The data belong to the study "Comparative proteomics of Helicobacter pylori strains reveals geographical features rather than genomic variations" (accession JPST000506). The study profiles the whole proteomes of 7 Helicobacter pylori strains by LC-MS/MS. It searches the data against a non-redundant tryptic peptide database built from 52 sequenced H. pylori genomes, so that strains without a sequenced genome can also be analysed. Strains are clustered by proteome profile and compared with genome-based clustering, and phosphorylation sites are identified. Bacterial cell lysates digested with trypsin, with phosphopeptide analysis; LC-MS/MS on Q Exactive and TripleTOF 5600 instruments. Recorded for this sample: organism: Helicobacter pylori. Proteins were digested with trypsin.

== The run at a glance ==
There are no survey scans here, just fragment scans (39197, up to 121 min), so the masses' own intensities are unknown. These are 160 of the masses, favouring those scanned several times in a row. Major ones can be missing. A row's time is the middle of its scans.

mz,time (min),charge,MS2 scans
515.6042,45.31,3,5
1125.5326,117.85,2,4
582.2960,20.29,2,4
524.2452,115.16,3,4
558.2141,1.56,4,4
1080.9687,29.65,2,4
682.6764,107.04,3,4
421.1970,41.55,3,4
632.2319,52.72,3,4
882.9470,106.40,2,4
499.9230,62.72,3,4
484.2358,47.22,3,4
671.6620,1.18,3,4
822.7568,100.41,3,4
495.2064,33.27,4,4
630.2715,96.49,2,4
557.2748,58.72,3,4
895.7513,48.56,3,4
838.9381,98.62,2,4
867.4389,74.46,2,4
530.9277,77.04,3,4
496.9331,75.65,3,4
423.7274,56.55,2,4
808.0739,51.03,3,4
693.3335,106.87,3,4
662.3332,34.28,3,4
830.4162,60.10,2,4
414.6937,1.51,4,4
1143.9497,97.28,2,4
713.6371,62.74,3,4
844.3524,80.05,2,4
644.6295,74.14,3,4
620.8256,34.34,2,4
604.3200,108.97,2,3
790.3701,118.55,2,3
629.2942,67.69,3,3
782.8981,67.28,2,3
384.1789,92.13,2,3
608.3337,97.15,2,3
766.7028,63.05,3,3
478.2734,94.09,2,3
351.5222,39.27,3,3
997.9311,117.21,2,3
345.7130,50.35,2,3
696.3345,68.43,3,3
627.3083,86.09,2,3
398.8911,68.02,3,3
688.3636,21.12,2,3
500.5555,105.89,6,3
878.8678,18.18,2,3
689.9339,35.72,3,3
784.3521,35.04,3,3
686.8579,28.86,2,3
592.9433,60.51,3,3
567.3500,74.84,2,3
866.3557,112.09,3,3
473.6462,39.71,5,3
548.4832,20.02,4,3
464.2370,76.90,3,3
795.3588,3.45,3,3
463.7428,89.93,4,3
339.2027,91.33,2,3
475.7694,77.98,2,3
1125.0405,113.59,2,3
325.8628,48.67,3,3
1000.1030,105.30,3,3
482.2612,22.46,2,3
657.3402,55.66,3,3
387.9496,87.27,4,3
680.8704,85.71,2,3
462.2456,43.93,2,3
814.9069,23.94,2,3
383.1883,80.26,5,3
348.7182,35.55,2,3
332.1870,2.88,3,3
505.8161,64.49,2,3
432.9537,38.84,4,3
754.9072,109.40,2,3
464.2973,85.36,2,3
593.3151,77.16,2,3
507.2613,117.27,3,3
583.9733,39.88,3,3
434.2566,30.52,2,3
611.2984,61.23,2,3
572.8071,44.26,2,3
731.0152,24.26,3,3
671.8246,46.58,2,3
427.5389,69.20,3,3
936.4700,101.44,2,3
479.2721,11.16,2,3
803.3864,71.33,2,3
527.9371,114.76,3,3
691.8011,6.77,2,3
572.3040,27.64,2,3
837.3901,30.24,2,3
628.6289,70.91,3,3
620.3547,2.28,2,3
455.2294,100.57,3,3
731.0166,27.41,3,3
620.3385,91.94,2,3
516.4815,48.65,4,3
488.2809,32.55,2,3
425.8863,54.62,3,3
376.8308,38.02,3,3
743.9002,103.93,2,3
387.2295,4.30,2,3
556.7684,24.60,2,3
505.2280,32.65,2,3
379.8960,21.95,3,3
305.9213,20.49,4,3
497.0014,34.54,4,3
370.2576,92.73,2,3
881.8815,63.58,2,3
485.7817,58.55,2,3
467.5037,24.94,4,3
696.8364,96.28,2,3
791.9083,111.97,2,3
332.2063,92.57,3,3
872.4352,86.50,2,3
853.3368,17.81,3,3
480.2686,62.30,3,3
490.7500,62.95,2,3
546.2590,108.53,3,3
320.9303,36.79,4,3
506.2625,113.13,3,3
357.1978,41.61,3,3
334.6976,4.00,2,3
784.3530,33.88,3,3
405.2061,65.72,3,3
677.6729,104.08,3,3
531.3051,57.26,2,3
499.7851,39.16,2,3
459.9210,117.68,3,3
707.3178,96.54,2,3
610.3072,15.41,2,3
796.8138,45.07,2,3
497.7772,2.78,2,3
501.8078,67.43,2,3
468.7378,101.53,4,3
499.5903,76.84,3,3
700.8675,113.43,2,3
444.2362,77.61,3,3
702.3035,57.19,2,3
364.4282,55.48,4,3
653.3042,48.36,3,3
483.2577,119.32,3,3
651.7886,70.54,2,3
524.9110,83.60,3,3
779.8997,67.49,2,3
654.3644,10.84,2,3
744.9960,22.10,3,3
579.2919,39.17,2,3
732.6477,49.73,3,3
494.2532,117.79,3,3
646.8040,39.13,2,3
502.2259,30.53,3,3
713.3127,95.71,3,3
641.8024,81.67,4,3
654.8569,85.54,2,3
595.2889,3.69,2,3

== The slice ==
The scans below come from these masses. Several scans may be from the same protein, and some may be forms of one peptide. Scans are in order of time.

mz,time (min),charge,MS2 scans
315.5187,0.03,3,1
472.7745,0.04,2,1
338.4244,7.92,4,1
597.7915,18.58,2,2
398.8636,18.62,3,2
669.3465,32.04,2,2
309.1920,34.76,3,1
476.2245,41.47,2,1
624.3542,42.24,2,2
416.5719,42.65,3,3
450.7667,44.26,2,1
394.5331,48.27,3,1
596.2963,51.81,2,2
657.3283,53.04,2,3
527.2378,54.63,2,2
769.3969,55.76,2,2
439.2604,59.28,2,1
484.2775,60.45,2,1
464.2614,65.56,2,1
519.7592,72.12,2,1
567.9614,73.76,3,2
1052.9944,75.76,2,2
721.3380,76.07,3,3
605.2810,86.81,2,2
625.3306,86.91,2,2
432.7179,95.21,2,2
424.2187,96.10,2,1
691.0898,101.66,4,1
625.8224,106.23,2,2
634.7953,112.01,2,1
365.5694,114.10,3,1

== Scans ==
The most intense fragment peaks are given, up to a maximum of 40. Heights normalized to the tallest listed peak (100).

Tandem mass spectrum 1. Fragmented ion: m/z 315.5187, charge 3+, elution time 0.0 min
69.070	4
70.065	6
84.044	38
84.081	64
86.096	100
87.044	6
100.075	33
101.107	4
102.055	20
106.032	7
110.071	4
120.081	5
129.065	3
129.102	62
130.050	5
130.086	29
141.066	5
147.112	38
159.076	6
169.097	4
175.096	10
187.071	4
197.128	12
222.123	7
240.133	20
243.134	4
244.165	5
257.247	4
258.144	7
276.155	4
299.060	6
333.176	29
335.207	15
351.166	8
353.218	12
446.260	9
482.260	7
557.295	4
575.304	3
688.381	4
Peptide matches:
* QKLELGEK: high, 99%
Ions assigned: 147.112 y1, 276.155 y2, 333.176 y3, 446.260 y4, 575.304 y5, 688.381 y6, 129.102 y1-H2O, 130.086 y1-NH3, 258.144 y2-H2O, 557.295 y5-H2O, 240.133 b2-NH3, 120.081 b2-H2O++, 353.218 b3-NH3, 482.260 b4-NH3, 159.076 int(GE-CO), 187.071 int(GE), 243.134 int(LE), 84.044 E-H2O immonium, 84.081 K-NH3 immonium, 86.096 L/I immonium, 101.107 K immonium, 102.055 E immonium

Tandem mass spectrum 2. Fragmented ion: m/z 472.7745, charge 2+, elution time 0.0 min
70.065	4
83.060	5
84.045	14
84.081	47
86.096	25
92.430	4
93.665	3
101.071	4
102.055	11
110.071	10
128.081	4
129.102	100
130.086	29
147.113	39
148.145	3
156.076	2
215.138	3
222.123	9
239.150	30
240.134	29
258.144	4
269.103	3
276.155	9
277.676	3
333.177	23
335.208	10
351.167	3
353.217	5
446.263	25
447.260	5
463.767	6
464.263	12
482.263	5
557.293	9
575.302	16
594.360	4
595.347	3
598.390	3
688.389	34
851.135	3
Same neutral mass as scan 1, in a different charge state and at about the same time. Recurring here: that scan's y1, y2, y3, y4, y5 and y6.
Peptide matches:
* QKLELGEK: high, 99%
Ions assigned: 147.113 y1, 276.155 y2, 333.177 y3, 446.263 y4, 575.302 y5, 688.389 y6, 129.102 y1-H2O, 130.086 y1-NH3, 258.144 y2-H2O, 557.293 y5-H2O, 239.150 b2-H2O, 240.134 b2-NH3, 353.217 b3-NH3, 482.263 b4-NH3, 594.360 b5-H2O, 595.347 b5-NH3, 101.071 a1, 463.767 parent-H2O++, 464.263 parent-NH3++, 84.045 E-H2O immonium, 84.081 K-NH3 immonium, 86.096 L/I immonium, 102.055 E immonium

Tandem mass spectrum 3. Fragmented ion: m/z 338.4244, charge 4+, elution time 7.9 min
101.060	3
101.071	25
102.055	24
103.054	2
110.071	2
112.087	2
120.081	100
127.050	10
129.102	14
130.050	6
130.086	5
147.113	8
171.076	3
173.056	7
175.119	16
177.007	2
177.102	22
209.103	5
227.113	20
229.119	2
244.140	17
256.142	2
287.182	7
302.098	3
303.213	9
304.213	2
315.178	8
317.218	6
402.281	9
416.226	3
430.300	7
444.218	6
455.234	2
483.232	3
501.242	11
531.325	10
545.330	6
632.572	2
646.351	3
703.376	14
Peptide matches:
* SRAEGFGDEVKR: high, 99%
Ions assigned: 175.119 y1, 303.213 y2, 402.281 y3, 531.325 y4, 646.351 y5, 703.376 y6, 244.140 b2, 315.178 b3, 444.218 b4, 501.242 b5, 227.113 b2-NH3, 483.232 b5-H2O, 287.182 a3, 416.226 a4, 173.056 int(GD), 229.119 int(EV), 302.098 int(GDE), 102.055 E immonium, 112.087 R-NH3 immonium, 120.081 F immonium

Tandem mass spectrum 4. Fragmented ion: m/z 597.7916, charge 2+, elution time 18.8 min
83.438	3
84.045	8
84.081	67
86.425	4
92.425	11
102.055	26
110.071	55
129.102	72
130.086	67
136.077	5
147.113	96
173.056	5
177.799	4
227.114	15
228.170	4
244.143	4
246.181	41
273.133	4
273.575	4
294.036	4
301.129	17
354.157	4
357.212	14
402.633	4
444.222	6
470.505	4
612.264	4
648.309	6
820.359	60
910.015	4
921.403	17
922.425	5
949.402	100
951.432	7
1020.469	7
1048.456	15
Compared with scan 3, this peptide measures about 156.10 Da lighter. The peaks in common include scan 3's b2 and b4. Shifted by that mass: scan 3's y2 to 147.113 (y1 here), y3 to 246.181 (y2 here).
Peptide matches:
* SRAEGFGDEVK: high, 99%
Ions assigned: 147.113 y1, 246.181 y2, 951.432 y9, 244.143 b2, 444.222 b4, 648.309 b6, 820.359 b8, 949.402 b9, 1048.456 b10, 129.102 y1-H2O, 130.086 y1-NH3, 228.170 y2-H2O, 357.212 y3-H2O, 227.114 b2-NH3, 921.403 a9, 1020.469 a10, 173.056 int(GD), 84.045 E-H2O immonium, 84.081 K-NH3 immonium, 102.055 E immonium

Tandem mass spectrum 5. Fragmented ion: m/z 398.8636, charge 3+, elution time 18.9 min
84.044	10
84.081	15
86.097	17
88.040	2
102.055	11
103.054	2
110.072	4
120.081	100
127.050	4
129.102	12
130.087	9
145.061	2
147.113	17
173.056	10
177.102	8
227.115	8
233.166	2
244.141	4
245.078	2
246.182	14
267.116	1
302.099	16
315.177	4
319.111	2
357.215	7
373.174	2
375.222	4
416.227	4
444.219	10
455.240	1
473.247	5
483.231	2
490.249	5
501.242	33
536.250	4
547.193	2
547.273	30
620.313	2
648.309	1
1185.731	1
The same neutral mass as scan 4, in a different charge state and at about the same time. Shared peaks include that scan's b2, b4, b6, y1 and y2.
Peptide matches:
* SRAEGFGDEVK: high, 99%
Ions assigned: 147.113 y1, 246.182 y2, 375.222 y3, 490.249 y4, 547.273 y5, 244.141 b2, 315.177 b3, 444.219 b4, 501.242 b5, 648.309 b6, 129.102 y1-H2O, 130.087 y1-NH3, 357.215 y3-H2O, 227.115 b2-NH3, 483.231 b5-H2O, 416.227 a4, 473.247 a5, 620.313 a6, 145.061 int(GD-CO), 173.056 int(GD), 245.078 int(DE), 302.099 int(GDE), 84.044 E-H2O immonium, 84.081 K-NH3 immonium, 88.040 D immonium, 102.055 E immonium, 120.081 F immonium

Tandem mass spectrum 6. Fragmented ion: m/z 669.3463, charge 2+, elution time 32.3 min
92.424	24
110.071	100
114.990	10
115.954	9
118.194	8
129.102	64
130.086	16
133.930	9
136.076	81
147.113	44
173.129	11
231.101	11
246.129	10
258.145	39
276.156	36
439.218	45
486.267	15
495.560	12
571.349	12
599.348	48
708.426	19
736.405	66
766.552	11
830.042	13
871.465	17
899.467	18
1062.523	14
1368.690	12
Peptide matches:
* RVTELHYYEK: high, 99%
Ions assigned: 147.113 y1, 276.156 y2, 439.218 y3, 486.267 b4, 599.348 b5, 736.405 b6, 899.467 b7, 1062.523 b8, 129.102 y1-H2O, 130.086 y1-NH3, 258.145 y2-H2O, 110.071 H immonium, 136.076 Y immonium

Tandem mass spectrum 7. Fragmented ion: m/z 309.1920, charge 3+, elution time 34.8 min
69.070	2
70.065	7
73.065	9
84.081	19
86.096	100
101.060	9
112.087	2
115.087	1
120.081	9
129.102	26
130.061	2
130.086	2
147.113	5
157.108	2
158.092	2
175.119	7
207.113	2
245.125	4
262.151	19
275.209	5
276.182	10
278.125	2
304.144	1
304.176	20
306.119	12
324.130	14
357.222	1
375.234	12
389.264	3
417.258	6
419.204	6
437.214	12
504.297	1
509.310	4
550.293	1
Peptide matches:
* RFLSFKK: high, 99%
Ions assigned: 147.113 y1, 275.209 y2, 509.310 y4, 304.176 b2, 417.258 b3, 504.297 b4, 129.102 y1-H2O, 130.086 y1-NH3, 276.182 a2, 389.264 a3, 84.081 K-NH3 immonium, 86.096 L/I immonium, 112.087 R-NH3 immonium, 120.081 F immonium

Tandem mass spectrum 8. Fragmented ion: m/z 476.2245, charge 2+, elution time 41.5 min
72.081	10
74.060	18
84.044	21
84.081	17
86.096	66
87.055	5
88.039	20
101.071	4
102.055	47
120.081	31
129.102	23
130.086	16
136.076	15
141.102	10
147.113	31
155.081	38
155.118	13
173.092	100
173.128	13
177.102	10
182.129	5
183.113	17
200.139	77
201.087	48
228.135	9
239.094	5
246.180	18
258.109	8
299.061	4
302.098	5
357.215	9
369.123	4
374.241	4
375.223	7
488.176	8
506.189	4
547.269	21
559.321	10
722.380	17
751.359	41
Compared with scan 4, the neutral mass is about 243.13 Da lighter. The peaks in common include that scan's y1 and y2. Moved by the same mass: that scan's b4 to 201.087 (b2 here).
Peptide matches:
* AEGFGDEVK: high, 99%
Ions assigned: 147.113 y1, 246.180 y2, 375.223 y3, 547.269 y5, 751.359 y7, 201.087 b2, 258.109 b3, 129.102 y1-H2O, 130.086 y1-NH3, 357.215 y3-H2O, 173.092 a2, 302.098 int(GDE), 72.081 V immonium, 84.044 E-H2O immonium, 84.081 K-NH3 immonium, 88.039 D immonium, 102.055 E immonium, 120.081 F immonium

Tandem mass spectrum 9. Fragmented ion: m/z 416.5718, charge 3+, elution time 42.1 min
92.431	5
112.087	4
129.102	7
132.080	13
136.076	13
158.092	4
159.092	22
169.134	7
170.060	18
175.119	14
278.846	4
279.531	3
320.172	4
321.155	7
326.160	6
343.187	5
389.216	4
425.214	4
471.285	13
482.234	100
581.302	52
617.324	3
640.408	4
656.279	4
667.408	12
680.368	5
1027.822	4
Peptide matches:
* WRKPVVGSYR: high, 99%
Ions assigned: 175.119 y1, 425.214 y3, 482.234 y4, 581.302 y5, 680.368 y6, 389.216 y7++, 343.187 b2, 471.285 b3, 667.408 b5, 158.092 y1-NH3, 320.172 y2-H2O, 321.155 y2-NH3, 326.160 b2-NH3, 112.087 R-NH3 immonium, 136.076 Y immonium, 159.092 W immonium

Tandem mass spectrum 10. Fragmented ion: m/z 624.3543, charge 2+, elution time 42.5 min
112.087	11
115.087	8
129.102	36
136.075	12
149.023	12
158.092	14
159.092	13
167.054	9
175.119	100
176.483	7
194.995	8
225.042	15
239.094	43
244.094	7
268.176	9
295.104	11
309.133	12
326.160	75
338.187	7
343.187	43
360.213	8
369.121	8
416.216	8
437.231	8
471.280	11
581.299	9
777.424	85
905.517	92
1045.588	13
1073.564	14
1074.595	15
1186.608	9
The same neutral mass as scan 9, in a different charge state and at about the same time. The peaks in common include that scan's b2, b3, y1 and y5.
Peptide matches:
* WRKPVVGSYR: high, 99%
Ions assigned: 175.119 y1, 338.187 y2, 581.299 y5, 777.424 y7, 905.517 y8, 343.187 b2, 471.280 b3, 158.092 y1-NH3, 326.160 b2-NH3, 112.087 R-NH3 immonium, 136.075 Y immonium, 159.092 W immonium

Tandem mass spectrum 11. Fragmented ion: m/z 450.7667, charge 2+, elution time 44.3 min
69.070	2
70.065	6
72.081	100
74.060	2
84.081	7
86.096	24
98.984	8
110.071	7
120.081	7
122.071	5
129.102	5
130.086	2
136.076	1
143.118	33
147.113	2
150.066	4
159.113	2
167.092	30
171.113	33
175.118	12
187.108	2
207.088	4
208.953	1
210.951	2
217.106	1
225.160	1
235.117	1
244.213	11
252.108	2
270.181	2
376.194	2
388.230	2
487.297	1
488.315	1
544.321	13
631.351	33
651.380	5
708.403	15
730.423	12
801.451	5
Peptide matches:
* VAVSGVNVR: high, 99%
Ions assigned: 175.118 y1, 388.230 y3, 487.297 y4, 544.321 y5, 631.351 y6, 730.423 y7, 801.451 y8, 171.113 b2, 270.181 b3, 708.403 b8-H2O, 143.118 a2, 159.113 int(VS-CO), 187.108 int(VS), 72.081 V immonium

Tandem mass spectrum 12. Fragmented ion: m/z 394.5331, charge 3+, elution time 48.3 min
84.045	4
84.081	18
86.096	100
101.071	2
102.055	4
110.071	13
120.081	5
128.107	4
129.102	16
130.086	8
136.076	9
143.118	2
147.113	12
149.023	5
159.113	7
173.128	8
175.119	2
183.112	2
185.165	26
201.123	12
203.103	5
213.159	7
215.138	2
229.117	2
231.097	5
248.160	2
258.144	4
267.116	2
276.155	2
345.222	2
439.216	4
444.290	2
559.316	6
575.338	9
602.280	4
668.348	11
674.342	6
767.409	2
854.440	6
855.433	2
Compared with scan 6, this peptide measures about 156.10 Da lighter. The peaks in common include scan 6's y1, y2 and y3.
Peptide matches:
* VTELHYYEK: high, 99%
Ions assigned: 147.113 y1, 276.155 y2, 439.216 y3, 602.280 y4, 201.123 b2, 129.102 y1-H2O, 130.086 y1-NH3, 258.144 y2-H2O, 183.112 b2-H2O, 173.128 a2, 203.103 int(TE-CO), 231.097 int(TE), 84.045 E-H2O immonium, 84.081 K-NH3 immonium, 86.096 L/I immonium, 102.055 E immonium, 110.071 H immonium, 136.076 Y immonium

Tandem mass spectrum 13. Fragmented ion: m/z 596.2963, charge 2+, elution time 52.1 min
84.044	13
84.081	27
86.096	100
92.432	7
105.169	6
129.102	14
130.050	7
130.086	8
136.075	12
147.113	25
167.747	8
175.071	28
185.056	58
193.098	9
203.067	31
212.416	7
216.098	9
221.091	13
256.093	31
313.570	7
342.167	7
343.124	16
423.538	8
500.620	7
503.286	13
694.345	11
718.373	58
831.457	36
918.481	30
Peptide matches:
* DSASISQNLEK: high, 99%
Ions assigned: 147.113 y1, 503.286 y4, 718.373 y6, 831.457 y7, 918.481 y8, 203.067 b2, 129.102 y1-H2O, 130.086 y1-NH3, 185.056 b2-H2O, 256.093 b3-H2O, 343.124 b4-H2O, 175.071 a2, 216.098 int(SQ), 84.044 E-H2O immonium, 84.081 K-NH3 immonium, 86.096 L/I immonium

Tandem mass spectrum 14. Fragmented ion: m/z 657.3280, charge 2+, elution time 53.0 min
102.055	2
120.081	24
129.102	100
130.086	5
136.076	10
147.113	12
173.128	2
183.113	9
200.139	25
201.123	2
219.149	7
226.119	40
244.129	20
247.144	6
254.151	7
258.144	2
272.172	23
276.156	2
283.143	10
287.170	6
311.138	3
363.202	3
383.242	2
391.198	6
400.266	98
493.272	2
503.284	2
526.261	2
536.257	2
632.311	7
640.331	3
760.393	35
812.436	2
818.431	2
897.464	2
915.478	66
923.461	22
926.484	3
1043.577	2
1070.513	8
Peptide matches:
* GSVFYGSTDPRK: fairly high, 90%
Ions assigned: 147.113 y1, 400.266 y3, 760.393 y7, 923.461 y8, 1070.513 y9, 244.129 b3, 391.198 b4, 129.102 y1-H2O, 130.086 y1-NH3, 383.242 y3-NH3, 226.119 b3-H2O, 536.257 b5-H2O, 363.202 a4, 219.149 int(VF-CO), 247.144 int(VF), 283.143 int(FY-CO), 311.138 int(FY), 120.081 F immonium, 136.076 Y immonium

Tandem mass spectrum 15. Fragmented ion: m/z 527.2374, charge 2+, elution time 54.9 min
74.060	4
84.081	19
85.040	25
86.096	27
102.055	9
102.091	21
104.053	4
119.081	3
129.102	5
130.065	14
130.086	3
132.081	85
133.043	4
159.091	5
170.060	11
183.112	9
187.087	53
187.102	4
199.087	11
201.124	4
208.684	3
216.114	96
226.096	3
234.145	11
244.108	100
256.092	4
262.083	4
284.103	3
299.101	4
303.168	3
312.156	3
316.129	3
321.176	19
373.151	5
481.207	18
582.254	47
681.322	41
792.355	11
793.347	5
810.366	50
Peptide matches:
* GWEVTC[+57.0215]SSK: high, 99%
Ions assigned: 234.145 y2, 321.176 y3, 481.207 y4, 582.254 y5, 681.322 y6, 810.366 y7, 244.108 b2, 373.151 b3, 129.102 y1-H2O, 130.086 y1-NH3, 303.168 y3-H2O, 792.355 y7-H2O, 793.347 y7-NH3, 226.096 b2-H2O, 216.114 a2, 183.112 int(VT-H2O), 201.124 int(VT), 262.083 int(TC[+57.0215]), 316.129 int(WE), 74.060 T immonium, 84.081 K-NH3 immonium, 102.055 E immonium, 133.043 C(cam) immonium, 159.091 W immonium

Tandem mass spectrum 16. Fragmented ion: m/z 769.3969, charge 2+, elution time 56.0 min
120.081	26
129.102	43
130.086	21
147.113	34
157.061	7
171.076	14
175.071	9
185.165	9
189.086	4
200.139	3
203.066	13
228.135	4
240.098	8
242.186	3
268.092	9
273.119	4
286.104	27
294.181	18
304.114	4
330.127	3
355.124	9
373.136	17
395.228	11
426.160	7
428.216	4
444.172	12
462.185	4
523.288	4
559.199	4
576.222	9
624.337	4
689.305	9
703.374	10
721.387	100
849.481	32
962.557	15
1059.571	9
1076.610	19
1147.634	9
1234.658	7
Peptide matches:
* DSTSANLKPTQTFK: high, 99%
Ions assigned: 147.113 y1, 294.181 y2, 395.228 y3, 523.288 y4, 624.337 y5, 721.387 y6, 849.481 y7, 962.557 y8, 1076.610 y9, 203.066 b2, 304.114 b3, 462.185 b5, 576.222 b6, 689.305 b7, 129.102 y1-H2O, 130.086 y1-NH3, 703.374 y6-H2O, 286.104 b3-H2O, 373.136 b4-H2O, 444.172 b5-H2O, 559.199 b6-NH3, 175.071 a2, 171.076 int(ST-H2O), 189.086 int(ST), 200.139 int(NL-CO), 228.135 int(NL), 242.186 int(LK), 273.119 int(SAN), 428.216 int(PTQT), 120.081 F immonium

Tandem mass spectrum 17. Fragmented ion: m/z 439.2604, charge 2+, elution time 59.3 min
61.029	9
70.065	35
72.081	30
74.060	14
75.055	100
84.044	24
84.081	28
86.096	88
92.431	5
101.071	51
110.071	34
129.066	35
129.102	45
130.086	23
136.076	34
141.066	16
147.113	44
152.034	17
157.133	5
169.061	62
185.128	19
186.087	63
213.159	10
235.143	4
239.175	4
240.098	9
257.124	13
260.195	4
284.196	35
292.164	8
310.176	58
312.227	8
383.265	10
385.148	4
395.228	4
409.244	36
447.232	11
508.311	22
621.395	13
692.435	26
Peptide matches:
* GQALVVYK: high, 99%
Ions assigned: 147.113 y1, 310.176 y2, 409.244 y3, 508.311 y4, 621.395 y5, 692.435 y6, 186.087 b2, 257.124 b3, 129.102 y1-H2O, 130.086 y1-NH3, 292.164 y2-H2O, 169.061 b2-NH3, 240.098 b3-NH3, 157.133 int(AL-CO), 185.128 int(AL), 213.159 int(LV), 284.196 int(ALV), 312.227 int(LVV), 383.265 int(ALVV), 72.081 V immonium, 84.044 Q-NH3 immonium, 84.081 K-NH3 immonium, 86.096 L/I immonium, 101.071 Q immonium, 136.076 Y immonium

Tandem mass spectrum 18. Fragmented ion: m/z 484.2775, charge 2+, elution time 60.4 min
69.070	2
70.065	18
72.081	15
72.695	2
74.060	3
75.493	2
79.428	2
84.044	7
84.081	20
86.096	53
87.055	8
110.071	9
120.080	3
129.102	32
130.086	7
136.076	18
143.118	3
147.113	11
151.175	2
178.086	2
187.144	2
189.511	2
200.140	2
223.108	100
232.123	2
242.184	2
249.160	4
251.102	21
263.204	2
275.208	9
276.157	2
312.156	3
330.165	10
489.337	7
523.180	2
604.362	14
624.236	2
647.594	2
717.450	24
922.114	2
Peptide matches:
* SYIDTLKK: high, 98%
Ions assigned: 147.113 y1, 275.208 y2, 489.337 y4, 604.362 y5, 717.450 y6, 251.102 b2, 129.102 y1-H2O, 130.086 y1-NH3, 223.108 a2, 242.184 int(LK), 312.156 int(IDT-H2O), 330.165 int(IDT), 74.060 T immonium, 84.081 K-NH3 immonium, 86.096 L/I immonium, 136.076 Y immonium

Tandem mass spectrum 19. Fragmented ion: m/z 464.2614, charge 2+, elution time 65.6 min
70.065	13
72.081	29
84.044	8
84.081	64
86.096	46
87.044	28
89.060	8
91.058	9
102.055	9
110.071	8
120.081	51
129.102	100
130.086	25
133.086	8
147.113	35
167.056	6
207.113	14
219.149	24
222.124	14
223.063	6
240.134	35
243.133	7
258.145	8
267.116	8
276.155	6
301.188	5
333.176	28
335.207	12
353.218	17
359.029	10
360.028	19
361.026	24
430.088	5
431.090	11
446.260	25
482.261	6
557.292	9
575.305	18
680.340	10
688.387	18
Relative to scan 1, this peptide measures about 17.03 Da lighter. Recurring here: that scan's y1, y2, y3, y4, y5 and y6.
Peptide matches:
* [-17.0265]-QKLELGEK: high, 99%
Ions assigned: 147.113 y1, 276.155 y2, 333.176 y3, 446.260 y4, 575.305 y5, 688.387 y6, 240.134 b2, 353.218 b3, 482.261 b4, 129.102 y1-H2O, 130.086 y1-NH3, 258.145 y2-H2O, 557.292 y5-H2O, 222.124 b2-H2O, 335.207 b3-H2O, 84.044 a1, 84.081 K-NH3 immonium, 86.096 L/I immonium, 102.055 E immonium

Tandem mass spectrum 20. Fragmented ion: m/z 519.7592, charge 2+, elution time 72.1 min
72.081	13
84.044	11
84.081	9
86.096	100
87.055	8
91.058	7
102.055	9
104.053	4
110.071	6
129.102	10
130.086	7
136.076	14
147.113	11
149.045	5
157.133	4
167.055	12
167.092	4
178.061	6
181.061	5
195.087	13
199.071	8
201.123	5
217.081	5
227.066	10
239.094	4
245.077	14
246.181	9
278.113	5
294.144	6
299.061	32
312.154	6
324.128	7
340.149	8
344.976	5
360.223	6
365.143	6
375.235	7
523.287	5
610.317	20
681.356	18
Peptide matches:
* EDLASYNVK: high, 99%
Ions assigned: 147.113 y1, 246.181 y2, 360.223 y3, 523.287 y4, 610.317 y5, 681.356 y6, 245.077 b2, 129.102 y1-H2O, 130.086 y1-NH3, 227.066 b2-H2O, 340.149 b3-H2O, 102.055 a1, 217.081 a2, 278.113 int(YN), 365.143 int(SYN), 72.081 V immonium, 84.044 E-H2O immonium, 84.081 K-NH3 immonium, 86.096 L/I immonium, 87.055 N immonium, 136.076 Y immonium

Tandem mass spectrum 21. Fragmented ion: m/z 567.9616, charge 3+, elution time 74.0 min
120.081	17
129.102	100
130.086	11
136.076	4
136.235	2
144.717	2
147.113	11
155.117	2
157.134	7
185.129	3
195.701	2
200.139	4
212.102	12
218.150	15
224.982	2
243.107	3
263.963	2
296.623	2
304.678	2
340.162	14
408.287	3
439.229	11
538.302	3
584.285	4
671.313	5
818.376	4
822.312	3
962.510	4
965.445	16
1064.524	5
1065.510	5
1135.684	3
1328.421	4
Peptide matches:
* AKPNQVVFFSHNDAK: high, 99%
Ions assigned: 147.113 y1, 218.150 y2, 584.285 y5, 671.313 y6, 818.376 y7, 965.445 y8, 1064.524 y9, 200.139 b2, 129.102 y1-H2O, 130.086 y1-NH3, 340.162 int(PNQ), 439.229 int(PNQV), 538.302 int(PNQVV), 120.081 F immonium

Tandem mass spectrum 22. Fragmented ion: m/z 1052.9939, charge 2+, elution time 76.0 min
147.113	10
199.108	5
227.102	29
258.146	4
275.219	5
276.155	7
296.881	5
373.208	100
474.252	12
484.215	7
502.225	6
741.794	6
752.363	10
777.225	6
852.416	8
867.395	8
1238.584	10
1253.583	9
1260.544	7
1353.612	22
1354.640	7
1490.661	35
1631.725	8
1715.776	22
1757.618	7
Peptide matches:
* ANSQTIHDGSIETNYTPEK: high, 99%
Ions assigned: 147.113 y1, 276.155 y2, 373.208 y3, 474.252 y4, 852.416 y7, 1238.584 y11, 1353.612 y12, 1490.661 y13, 502.225 b5, 752.363 b7, 867.395 b8, 1253.583 b12, 1354.640 b13, 1631.725 b15, 258.146 y2-H2O, 484.215 b5-H2O, 199.108 int(TP), 227.102 int(PE)

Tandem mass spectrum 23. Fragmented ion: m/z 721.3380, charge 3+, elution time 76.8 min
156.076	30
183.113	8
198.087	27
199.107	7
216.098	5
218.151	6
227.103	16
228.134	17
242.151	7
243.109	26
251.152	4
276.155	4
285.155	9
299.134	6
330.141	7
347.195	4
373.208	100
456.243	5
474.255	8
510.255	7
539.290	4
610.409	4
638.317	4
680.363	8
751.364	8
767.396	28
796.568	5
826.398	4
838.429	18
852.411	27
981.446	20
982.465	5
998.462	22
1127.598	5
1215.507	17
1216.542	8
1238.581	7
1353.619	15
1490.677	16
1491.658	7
Relative to scan 22, the neutral mass is about 57.02 Da heavier. Recurring here: that scan's y2, y3, y4, y7, y11, y12 and y13.
Peptide matches:
* [+57.0215]-ANSQTIHDGSIETNYTPEK: medium, 70%
Ions assigned: 276.155 y2, 373.208 y3, 474.255 y4, 751.364 y6, 852.411 y7, 1238.581 y11, 1353.619 y12, 1490.677 y13, 243.109 b2, 330.141 b3, 981.446 b9, 456.243 y4-H2O, 198.087 int(SQ-H2O), 199.107 int(TP), 216.098 int(SQ), 227.103 int(PE), 251.152 int(IH)

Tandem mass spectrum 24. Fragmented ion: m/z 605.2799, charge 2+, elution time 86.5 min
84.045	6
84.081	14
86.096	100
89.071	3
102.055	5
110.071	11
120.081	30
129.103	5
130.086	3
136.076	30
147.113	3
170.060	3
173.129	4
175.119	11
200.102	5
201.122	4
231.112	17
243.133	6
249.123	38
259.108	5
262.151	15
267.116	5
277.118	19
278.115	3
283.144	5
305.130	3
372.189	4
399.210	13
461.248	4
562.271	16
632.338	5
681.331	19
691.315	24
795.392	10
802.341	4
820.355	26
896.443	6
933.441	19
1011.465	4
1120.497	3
Peptide matches:
* EFLEEYHSR: high, 99%
Ions assigned: 175.119 y1, 262.151 y2, 399.210 y3, 562.271 y4, 691.315 y5, 820.355 y6, 933.441 y7, 277.118 b2, 802.341 y6-H2O, 259.108 b2-H2O, 372.189 b3-H2O, 102.055 a1, 249.123 a2, 243.133 int(LE), 84.045 E-H2O immonium, 86.096 L/I immonium, 110.071 H immonium, 120.081 F immonium, 136.076 Y immonium

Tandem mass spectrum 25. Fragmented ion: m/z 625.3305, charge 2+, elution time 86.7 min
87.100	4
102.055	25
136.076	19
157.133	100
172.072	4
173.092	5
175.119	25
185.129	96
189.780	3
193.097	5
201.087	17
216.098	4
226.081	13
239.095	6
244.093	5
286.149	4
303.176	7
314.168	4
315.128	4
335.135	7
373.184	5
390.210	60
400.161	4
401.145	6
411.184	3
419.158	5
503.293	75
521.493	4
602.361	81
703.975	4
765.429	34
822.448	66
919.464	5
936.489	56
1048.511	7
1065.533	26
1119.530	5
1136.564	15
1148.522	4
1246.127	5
Peptide matches:
* LAENGYVISQR: high, 99%
Ions assigned: 175.119 y1, 303.176 y2, 390.210 y3, 503.293 y4, 602.361 y5, 765.429 y6, 822.448 y7, 936.489 y8, 1065.533 y9, 1136.564 y10, 185.129 b2, 314.168 b3, 286.149 y2-NH3, 373.184 y3-NH3, 919.464 y8-NH3, 1048.511 y9-NH3, 411.184 b4-NH3, 157.133 a2, 172.072 int(NG), 173.092 int(AE-CO), 201.087 int(AE), 216.098 int(SQ), 226.081 int(EN-H2O), 244.093 int(EN), 315.128 int(AEN), 335.135 int(NGY), 102.055 E immonium, 136.076 Y immonium

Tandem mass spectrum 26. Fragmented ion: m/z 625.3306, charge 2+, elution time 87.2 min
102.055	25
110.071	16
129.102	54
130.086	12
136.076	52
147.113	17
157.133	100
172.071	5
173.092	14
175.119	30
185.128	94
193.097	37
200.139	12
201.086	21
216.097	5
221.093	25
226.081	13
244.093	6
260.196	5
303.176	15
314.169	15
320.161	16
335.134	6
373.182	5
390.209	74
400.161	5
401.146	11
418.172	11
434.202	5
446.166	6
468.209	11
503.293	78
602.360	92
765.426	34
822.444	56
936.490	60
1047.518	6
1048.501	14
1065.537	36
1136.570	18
The same precursor as scan 25. Shared peaks include that scan's y3, y4, y5, y6, y7, y8, y9 and y10.
Peptide matches:
* LAENGYVISQR: high, 99%
Ions assigned: 175.119 y1, 303.176 y2, 390.209 y3, 503.293 y4, 602.360 y5, 765.426 y6, 822.444 y7, 936.490 y8, 1065.537 y9, 1136.570 y10, 185.128 b2, 314.169 b3, 373.182 y3-NH3, 1047.518 y9-H2O, 1048.501 y9-NH3, 468.209 b5-NH3, 157.133 a2, 172.071 int(NG), 173.092 int(AE-CO), 193.097 int(GY-CO), 201.086 int(AE), 216.097 int(SQ), 221.093 int(GY), 226.081 int(EN-H2O), 244.093 int(EN), 320.161 int(GYV), 335.134 int(NGY), 434.202 int(NGYV), 102.055 E immonium, 136.076 Y immonium

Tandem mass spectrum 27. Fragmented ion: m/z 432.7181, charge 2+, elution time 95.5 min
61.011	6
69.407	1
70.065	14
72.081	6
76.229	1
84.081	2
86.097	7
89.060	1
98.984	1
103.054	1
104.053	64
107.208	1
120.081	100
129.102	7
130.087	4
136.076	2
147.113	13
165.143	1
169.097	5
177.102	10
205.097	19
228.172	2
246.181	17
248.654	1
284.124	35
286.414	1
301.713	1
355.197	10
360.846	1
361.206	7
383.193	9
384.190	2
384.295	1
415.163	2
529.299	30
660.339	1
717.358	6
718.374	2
Peptide matches:
* FGMPADVK: high, 99%
Ions assigned: 147.113 y1, 246.181 y2, 361.206 y3, 529.299 y5, 660.339 y6, 717.358 y7, 205.097 b2, 129.102 y1-H2O, 130.087 y1-NH3, 228.172 y2-H2O, 177.102 a2, 169.097 int(PA), 284.124 int(PAD), 383.193 int(PADV), 415.163 int(MPAD), 70.065 P immonium, 72.081 V immonium, 84.081 K-NH3 immonium, 104.053 M immonium, 120.081 F immonium

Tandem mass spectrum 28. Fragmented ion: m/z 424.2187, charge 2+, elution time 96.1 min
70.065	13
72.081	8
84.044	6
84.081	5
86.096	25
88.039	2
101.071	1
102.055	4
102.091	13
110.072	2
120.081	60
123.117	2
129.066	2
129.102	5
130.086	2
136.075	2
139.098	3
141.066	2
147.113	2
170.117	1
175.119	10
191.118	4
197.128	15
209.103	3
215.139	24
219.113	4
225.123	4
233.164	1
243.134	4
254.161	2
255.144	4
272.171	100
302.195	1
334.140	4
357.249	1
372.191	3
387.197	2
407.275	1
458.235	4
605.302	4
Peptide matches:
* ELFADPR: high, 99%
Ions assigned: 175.119 y1, 272.171 y2, 387.197 y3, 458.235 y4, 605.302 y5, 243.134 b2, 254.161 y2-H2O, 255.144 y2-NH3, 225.123 b2-H2O, 372.191 b3-H2O, 102.055 a1, 215.139 a2, 191.118 int(FA-CO), 219.113 int(FA), 334.140 int(FAD), 70.065 P immonium, 84.044 E-H2O immonium, 86.096 L/I immonium, 88.039 D immonium, 120.081 F immonium

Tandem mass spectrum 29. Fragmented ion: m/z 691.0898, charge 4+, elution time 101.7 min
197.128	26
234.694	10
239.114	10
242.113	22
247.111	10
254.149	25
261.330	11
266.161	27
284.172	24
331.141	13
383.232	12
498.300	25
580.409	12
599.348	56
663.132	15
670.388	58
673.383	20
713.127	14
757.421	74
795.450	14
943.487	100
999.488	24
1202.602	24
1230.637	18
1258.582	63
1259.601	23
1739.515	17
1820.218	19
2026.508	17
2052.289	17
Peptide matches:
* RQIFQGM[+57.0215]DAC[+57.0215]VPVGTTGESATLTHK: very low, 15%
* RQIFQGMD[+57.0215]AC[+57.0215]VPVGTTGESATLTHK: very low, 10%
* [+57.0215]-RQIFQGMDAC[+57.0215]VPVGTTGESATLTHK: very low, 10%
The doubt is over which residue is modified.
Ions assigned for the leading candidate: 284.172 y2, 498.300 y4, 599.348 y5, 670.388 y6, 757.421 y7, 943.487 y9, 1202.602 y12, 673.383 b5, 266.161 y2-H2O, 197.128 int(VP), 239.114 int(TH), 254.149 int(PVG), 331.141 int(AC[+57.0215]V)

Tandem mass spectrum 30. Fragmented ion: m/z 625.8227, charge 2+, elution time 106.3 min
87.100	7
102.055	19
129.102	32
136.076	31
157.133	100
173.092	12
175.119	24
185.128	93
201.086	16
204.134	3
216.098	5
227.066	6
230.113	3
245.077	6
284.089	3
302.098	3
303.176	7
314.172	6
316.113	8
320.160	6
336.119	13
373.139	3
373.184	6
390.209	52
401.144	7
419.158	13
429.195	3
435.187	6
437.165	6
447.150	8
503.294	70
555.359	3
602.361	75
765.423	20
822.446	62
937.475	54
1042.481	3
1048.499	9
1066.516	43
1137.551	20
Relative to scan 26, the neutral mass is about 0.98 Da heavier. Recurring here: scan 26's b3, y1, y2, y3, y4, y5, y6 and y7. Shifted by that mass: that scan's y8 to 937.475, y9 to 1066.516, y10 to 1137.551.
Peptide matches:
* LAEN[+0.9840]GYVISQR: high, 99%
Ions assigned: 175.119 y1, 303.176 y2, 390.209 y3, 503.294 y4, 602.361 y5, 765.423 y6, 822.446 y7, 937.475 y8, 1066.516 y9, 1137.551 y10, 185.128 b2, 314.172 b3, 429.195 b4, 373.184 y3-NH3, 1048.499 y9-H2O, 157.133 a2, 173.092 int(AE-CO), 201.086 int(AE), 216.098 int(SQ), 227.066 int(EN[+0.9840]-H2O), 245.077 int(EN[+0.9840]), 284.089 int(EN[+0.9840]G-H2O), 302.098 int(EN[+0.9840]G), 316.113 int(AEN[+0.9840]), 320.160 int(GYV), 336.119 int(N[+0.9840]GY), 435.187 int(N[+0.9840]GYV), 102.055 E immonium, 136.076 Y immonium

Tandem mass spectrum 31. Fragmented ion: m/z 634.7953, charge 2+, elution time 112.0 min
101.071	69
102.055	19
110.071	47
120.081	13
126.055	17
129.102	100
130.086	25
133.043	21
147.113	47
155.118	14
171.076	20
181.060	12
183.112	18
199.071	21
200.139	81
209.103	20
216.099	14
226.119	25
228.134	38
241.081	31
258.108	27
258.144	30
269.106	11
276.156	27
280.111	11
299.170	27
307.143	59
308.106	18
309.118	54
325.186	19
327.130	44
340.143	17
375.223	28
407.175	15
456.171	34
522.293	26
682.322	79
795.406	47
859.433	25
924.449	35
Peptide matches:
* ESQEIC[+57.0215]FVEK: high, 99%
Ions assigned: 147.113 y1, 276.156 y2, 375.223 y3, 522.293 y4, 682.322 y5, 795.406 y6, 924.449 y7, 129.102 y1-H2O, 130.086 y1-NH3, 258.144 y2-H2O, 199.071 b2-H2O, 327.130 b3-H2O, 456.171 b4-H2O, 102.055 a1, 407.175 int(C[+57.0215]FV), 101.071 Q immonium, 120.081 F immonium, 133.043 C(cam) immonium

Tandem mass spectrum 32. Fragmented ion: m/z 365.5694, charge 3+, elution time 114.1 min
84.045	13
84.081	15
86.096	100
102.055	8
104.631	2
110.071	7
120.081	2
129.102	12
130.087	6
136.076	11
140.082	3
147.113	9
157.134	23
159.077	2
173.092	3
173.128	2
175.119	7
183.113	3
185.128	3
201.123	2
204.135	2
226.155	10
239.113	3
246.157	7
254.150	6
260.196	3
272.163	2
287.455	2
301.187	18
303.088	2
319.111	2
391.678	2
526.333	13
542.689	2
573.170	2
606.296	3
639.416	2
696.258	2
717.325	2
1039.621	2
Peptide matches:
* ALLSAIPKPGK: high, 98%
Ions assigned: 147.113 y1, 204.135 y2, 301.187 y3, 526.333 y5, 639.416 y6, 185.128 b2, 129.102 y1-H2O, 130.087 y1-NH3, 157.134 a2, 159.077 int(SA), 173.128 int(LS-CO), 183.113 int(LS-H2O), 201.123 int(LS), 226.155 int(PK), 84.081 K-NH3 immonium, 86.096 L/I immonium

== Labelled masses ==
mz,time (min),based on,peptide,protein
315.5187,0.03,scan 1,QKLELGEK,a variant or close relative of mqo
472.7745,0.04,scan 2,QKLELGEK,a variant or close relative of mqo
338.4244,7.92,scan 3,SRAEGFGDEVKR,gatA
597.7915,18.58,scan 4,SRAEGFGDEVK,gatA
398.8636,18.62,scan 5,SRAEGFGDEVK,gatA
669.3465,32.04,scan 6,RVTELHYYEK,dapA
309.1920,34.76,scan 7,RFLSFKK,tgt
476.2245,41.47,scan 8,AEGFGDEVK,gatA
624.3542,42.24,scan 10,WRKPVVGSYR,ggt
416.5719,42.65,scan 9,WRKPVVGSYR,ggt
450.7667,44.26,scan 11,VAVSGVNVR,SH3 domain-containing protein (A0A7K1P005)
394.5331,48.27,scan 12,VTELHYYEK,dapA
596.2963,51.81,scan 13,DSASISQNLEK,SH3 domain-containing protein (A0A7K1P005)
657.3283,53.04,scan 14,GSVFYGSTDPRK,ggt
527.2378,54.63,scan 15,GWEVTC[+57.0215]SSK,gatA
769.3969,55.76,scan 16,DSTSANLKPTQTFK,gatA
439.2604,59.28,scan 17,GQALVVYK,mnmA
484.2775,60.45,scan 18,SYIDTLKK,mnmA
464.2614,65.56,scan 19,[-17.0265]-QKLELGEK,a variant or close relative of mqo
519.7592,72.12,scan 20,EDLASYNVK,ggt
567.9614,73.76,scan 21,AKPNQVVFFSHNDAK,Pyridoxal phosphate-dependent aminotransferase family protein (A0ABD7CBT9)
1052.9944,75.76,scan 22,ANSQTIHDGSIETNYTPEK,mqo
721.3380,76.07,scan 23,[+57.0215]-ANSQTIHDGSIETNYTPEK (uncertain),"mqo, if the peptide is right"
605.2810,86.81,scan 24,EFLEEYHSR,a variant or close relative of tgt
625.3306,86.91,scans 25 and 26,LAENGYVISQR,ggt
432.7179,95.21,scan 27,FGMPADVK,ggt
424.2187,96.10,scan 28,ELFADPR,Peptide ABC transporter ATP-binding protein (A0A1Q9JBD3)
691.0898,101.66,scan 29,RQIFQGM[+57.0215]DAC[+57.0215]VPVGTTGESATLTHK (only a guess),"dapA, if the peptide is right"
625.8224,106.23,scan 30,LAEN[+0.9840]GYVISQR,ggt
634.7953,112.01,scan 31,ESQEIC[+57.0215]FVEK,mnmA
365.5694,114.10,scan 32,ALLSAIPKPGK,Peptide ABC transporter ATP-binding protein (A0A1Q9JBD3)

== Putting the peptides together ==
- Scans 1, 2, 19 and 22: 2 peptides of Malate:quinone oxidoreductase (mqo, O24913) or of its close relatives. Scan 23 may belong here too.
- Scans 3, 4, 5, 8, 15 and 16: 5 peptides of Glutamyl-tRNA(Gln) amidotransferase subunit A (gatA, A0A7K1P0N0). These scans cover residues 60-68, 211-224 and 318-329 of its 453 residues.
- Scans 6 and 12: 2 peptides of 4-hydroxy-tetrahydrodipicolinate synthase (dapA, O25657). These scans cover residues 177-186 of its 300 residues. Scan 29 may belong here too.
- Scans 7 and 24: 2 peptides of Queuine tRNA-ribosyltransferase (tgt, O08314) or of its close relatives.
- Scans 9, 10, 14, 20, 25, 26, 27 and 30: 5 peptides of Glutathione hydrolase proenzyme (ggt, A0AAE7PBS4). These scans cover residues 165-175, 254-272, 517-524 and 554-565 of its 567 residues.
- Scans 11 and 13: 2 peptides of SH3 domain-containing protein (F7218_03900, A0A7K1P005). These scans cover residues 40-50 and 146-154 of its 204 residues.
- Scans 17, 18 and 31: 3 peptides of tRNA-specific 2-thiouridylase MnmA (mnmA, Q9ZJQ0). These scans cover residues 186-203 and 324-331 of its 342 residues.
- Scans 28 and 32: 2 peptides of Peptide ABC transporter ATP-binding protein (BIZ48_00915, A0A1Q9JBD3). These scans cover residues 241-247 and 253-263 of its 287 residues.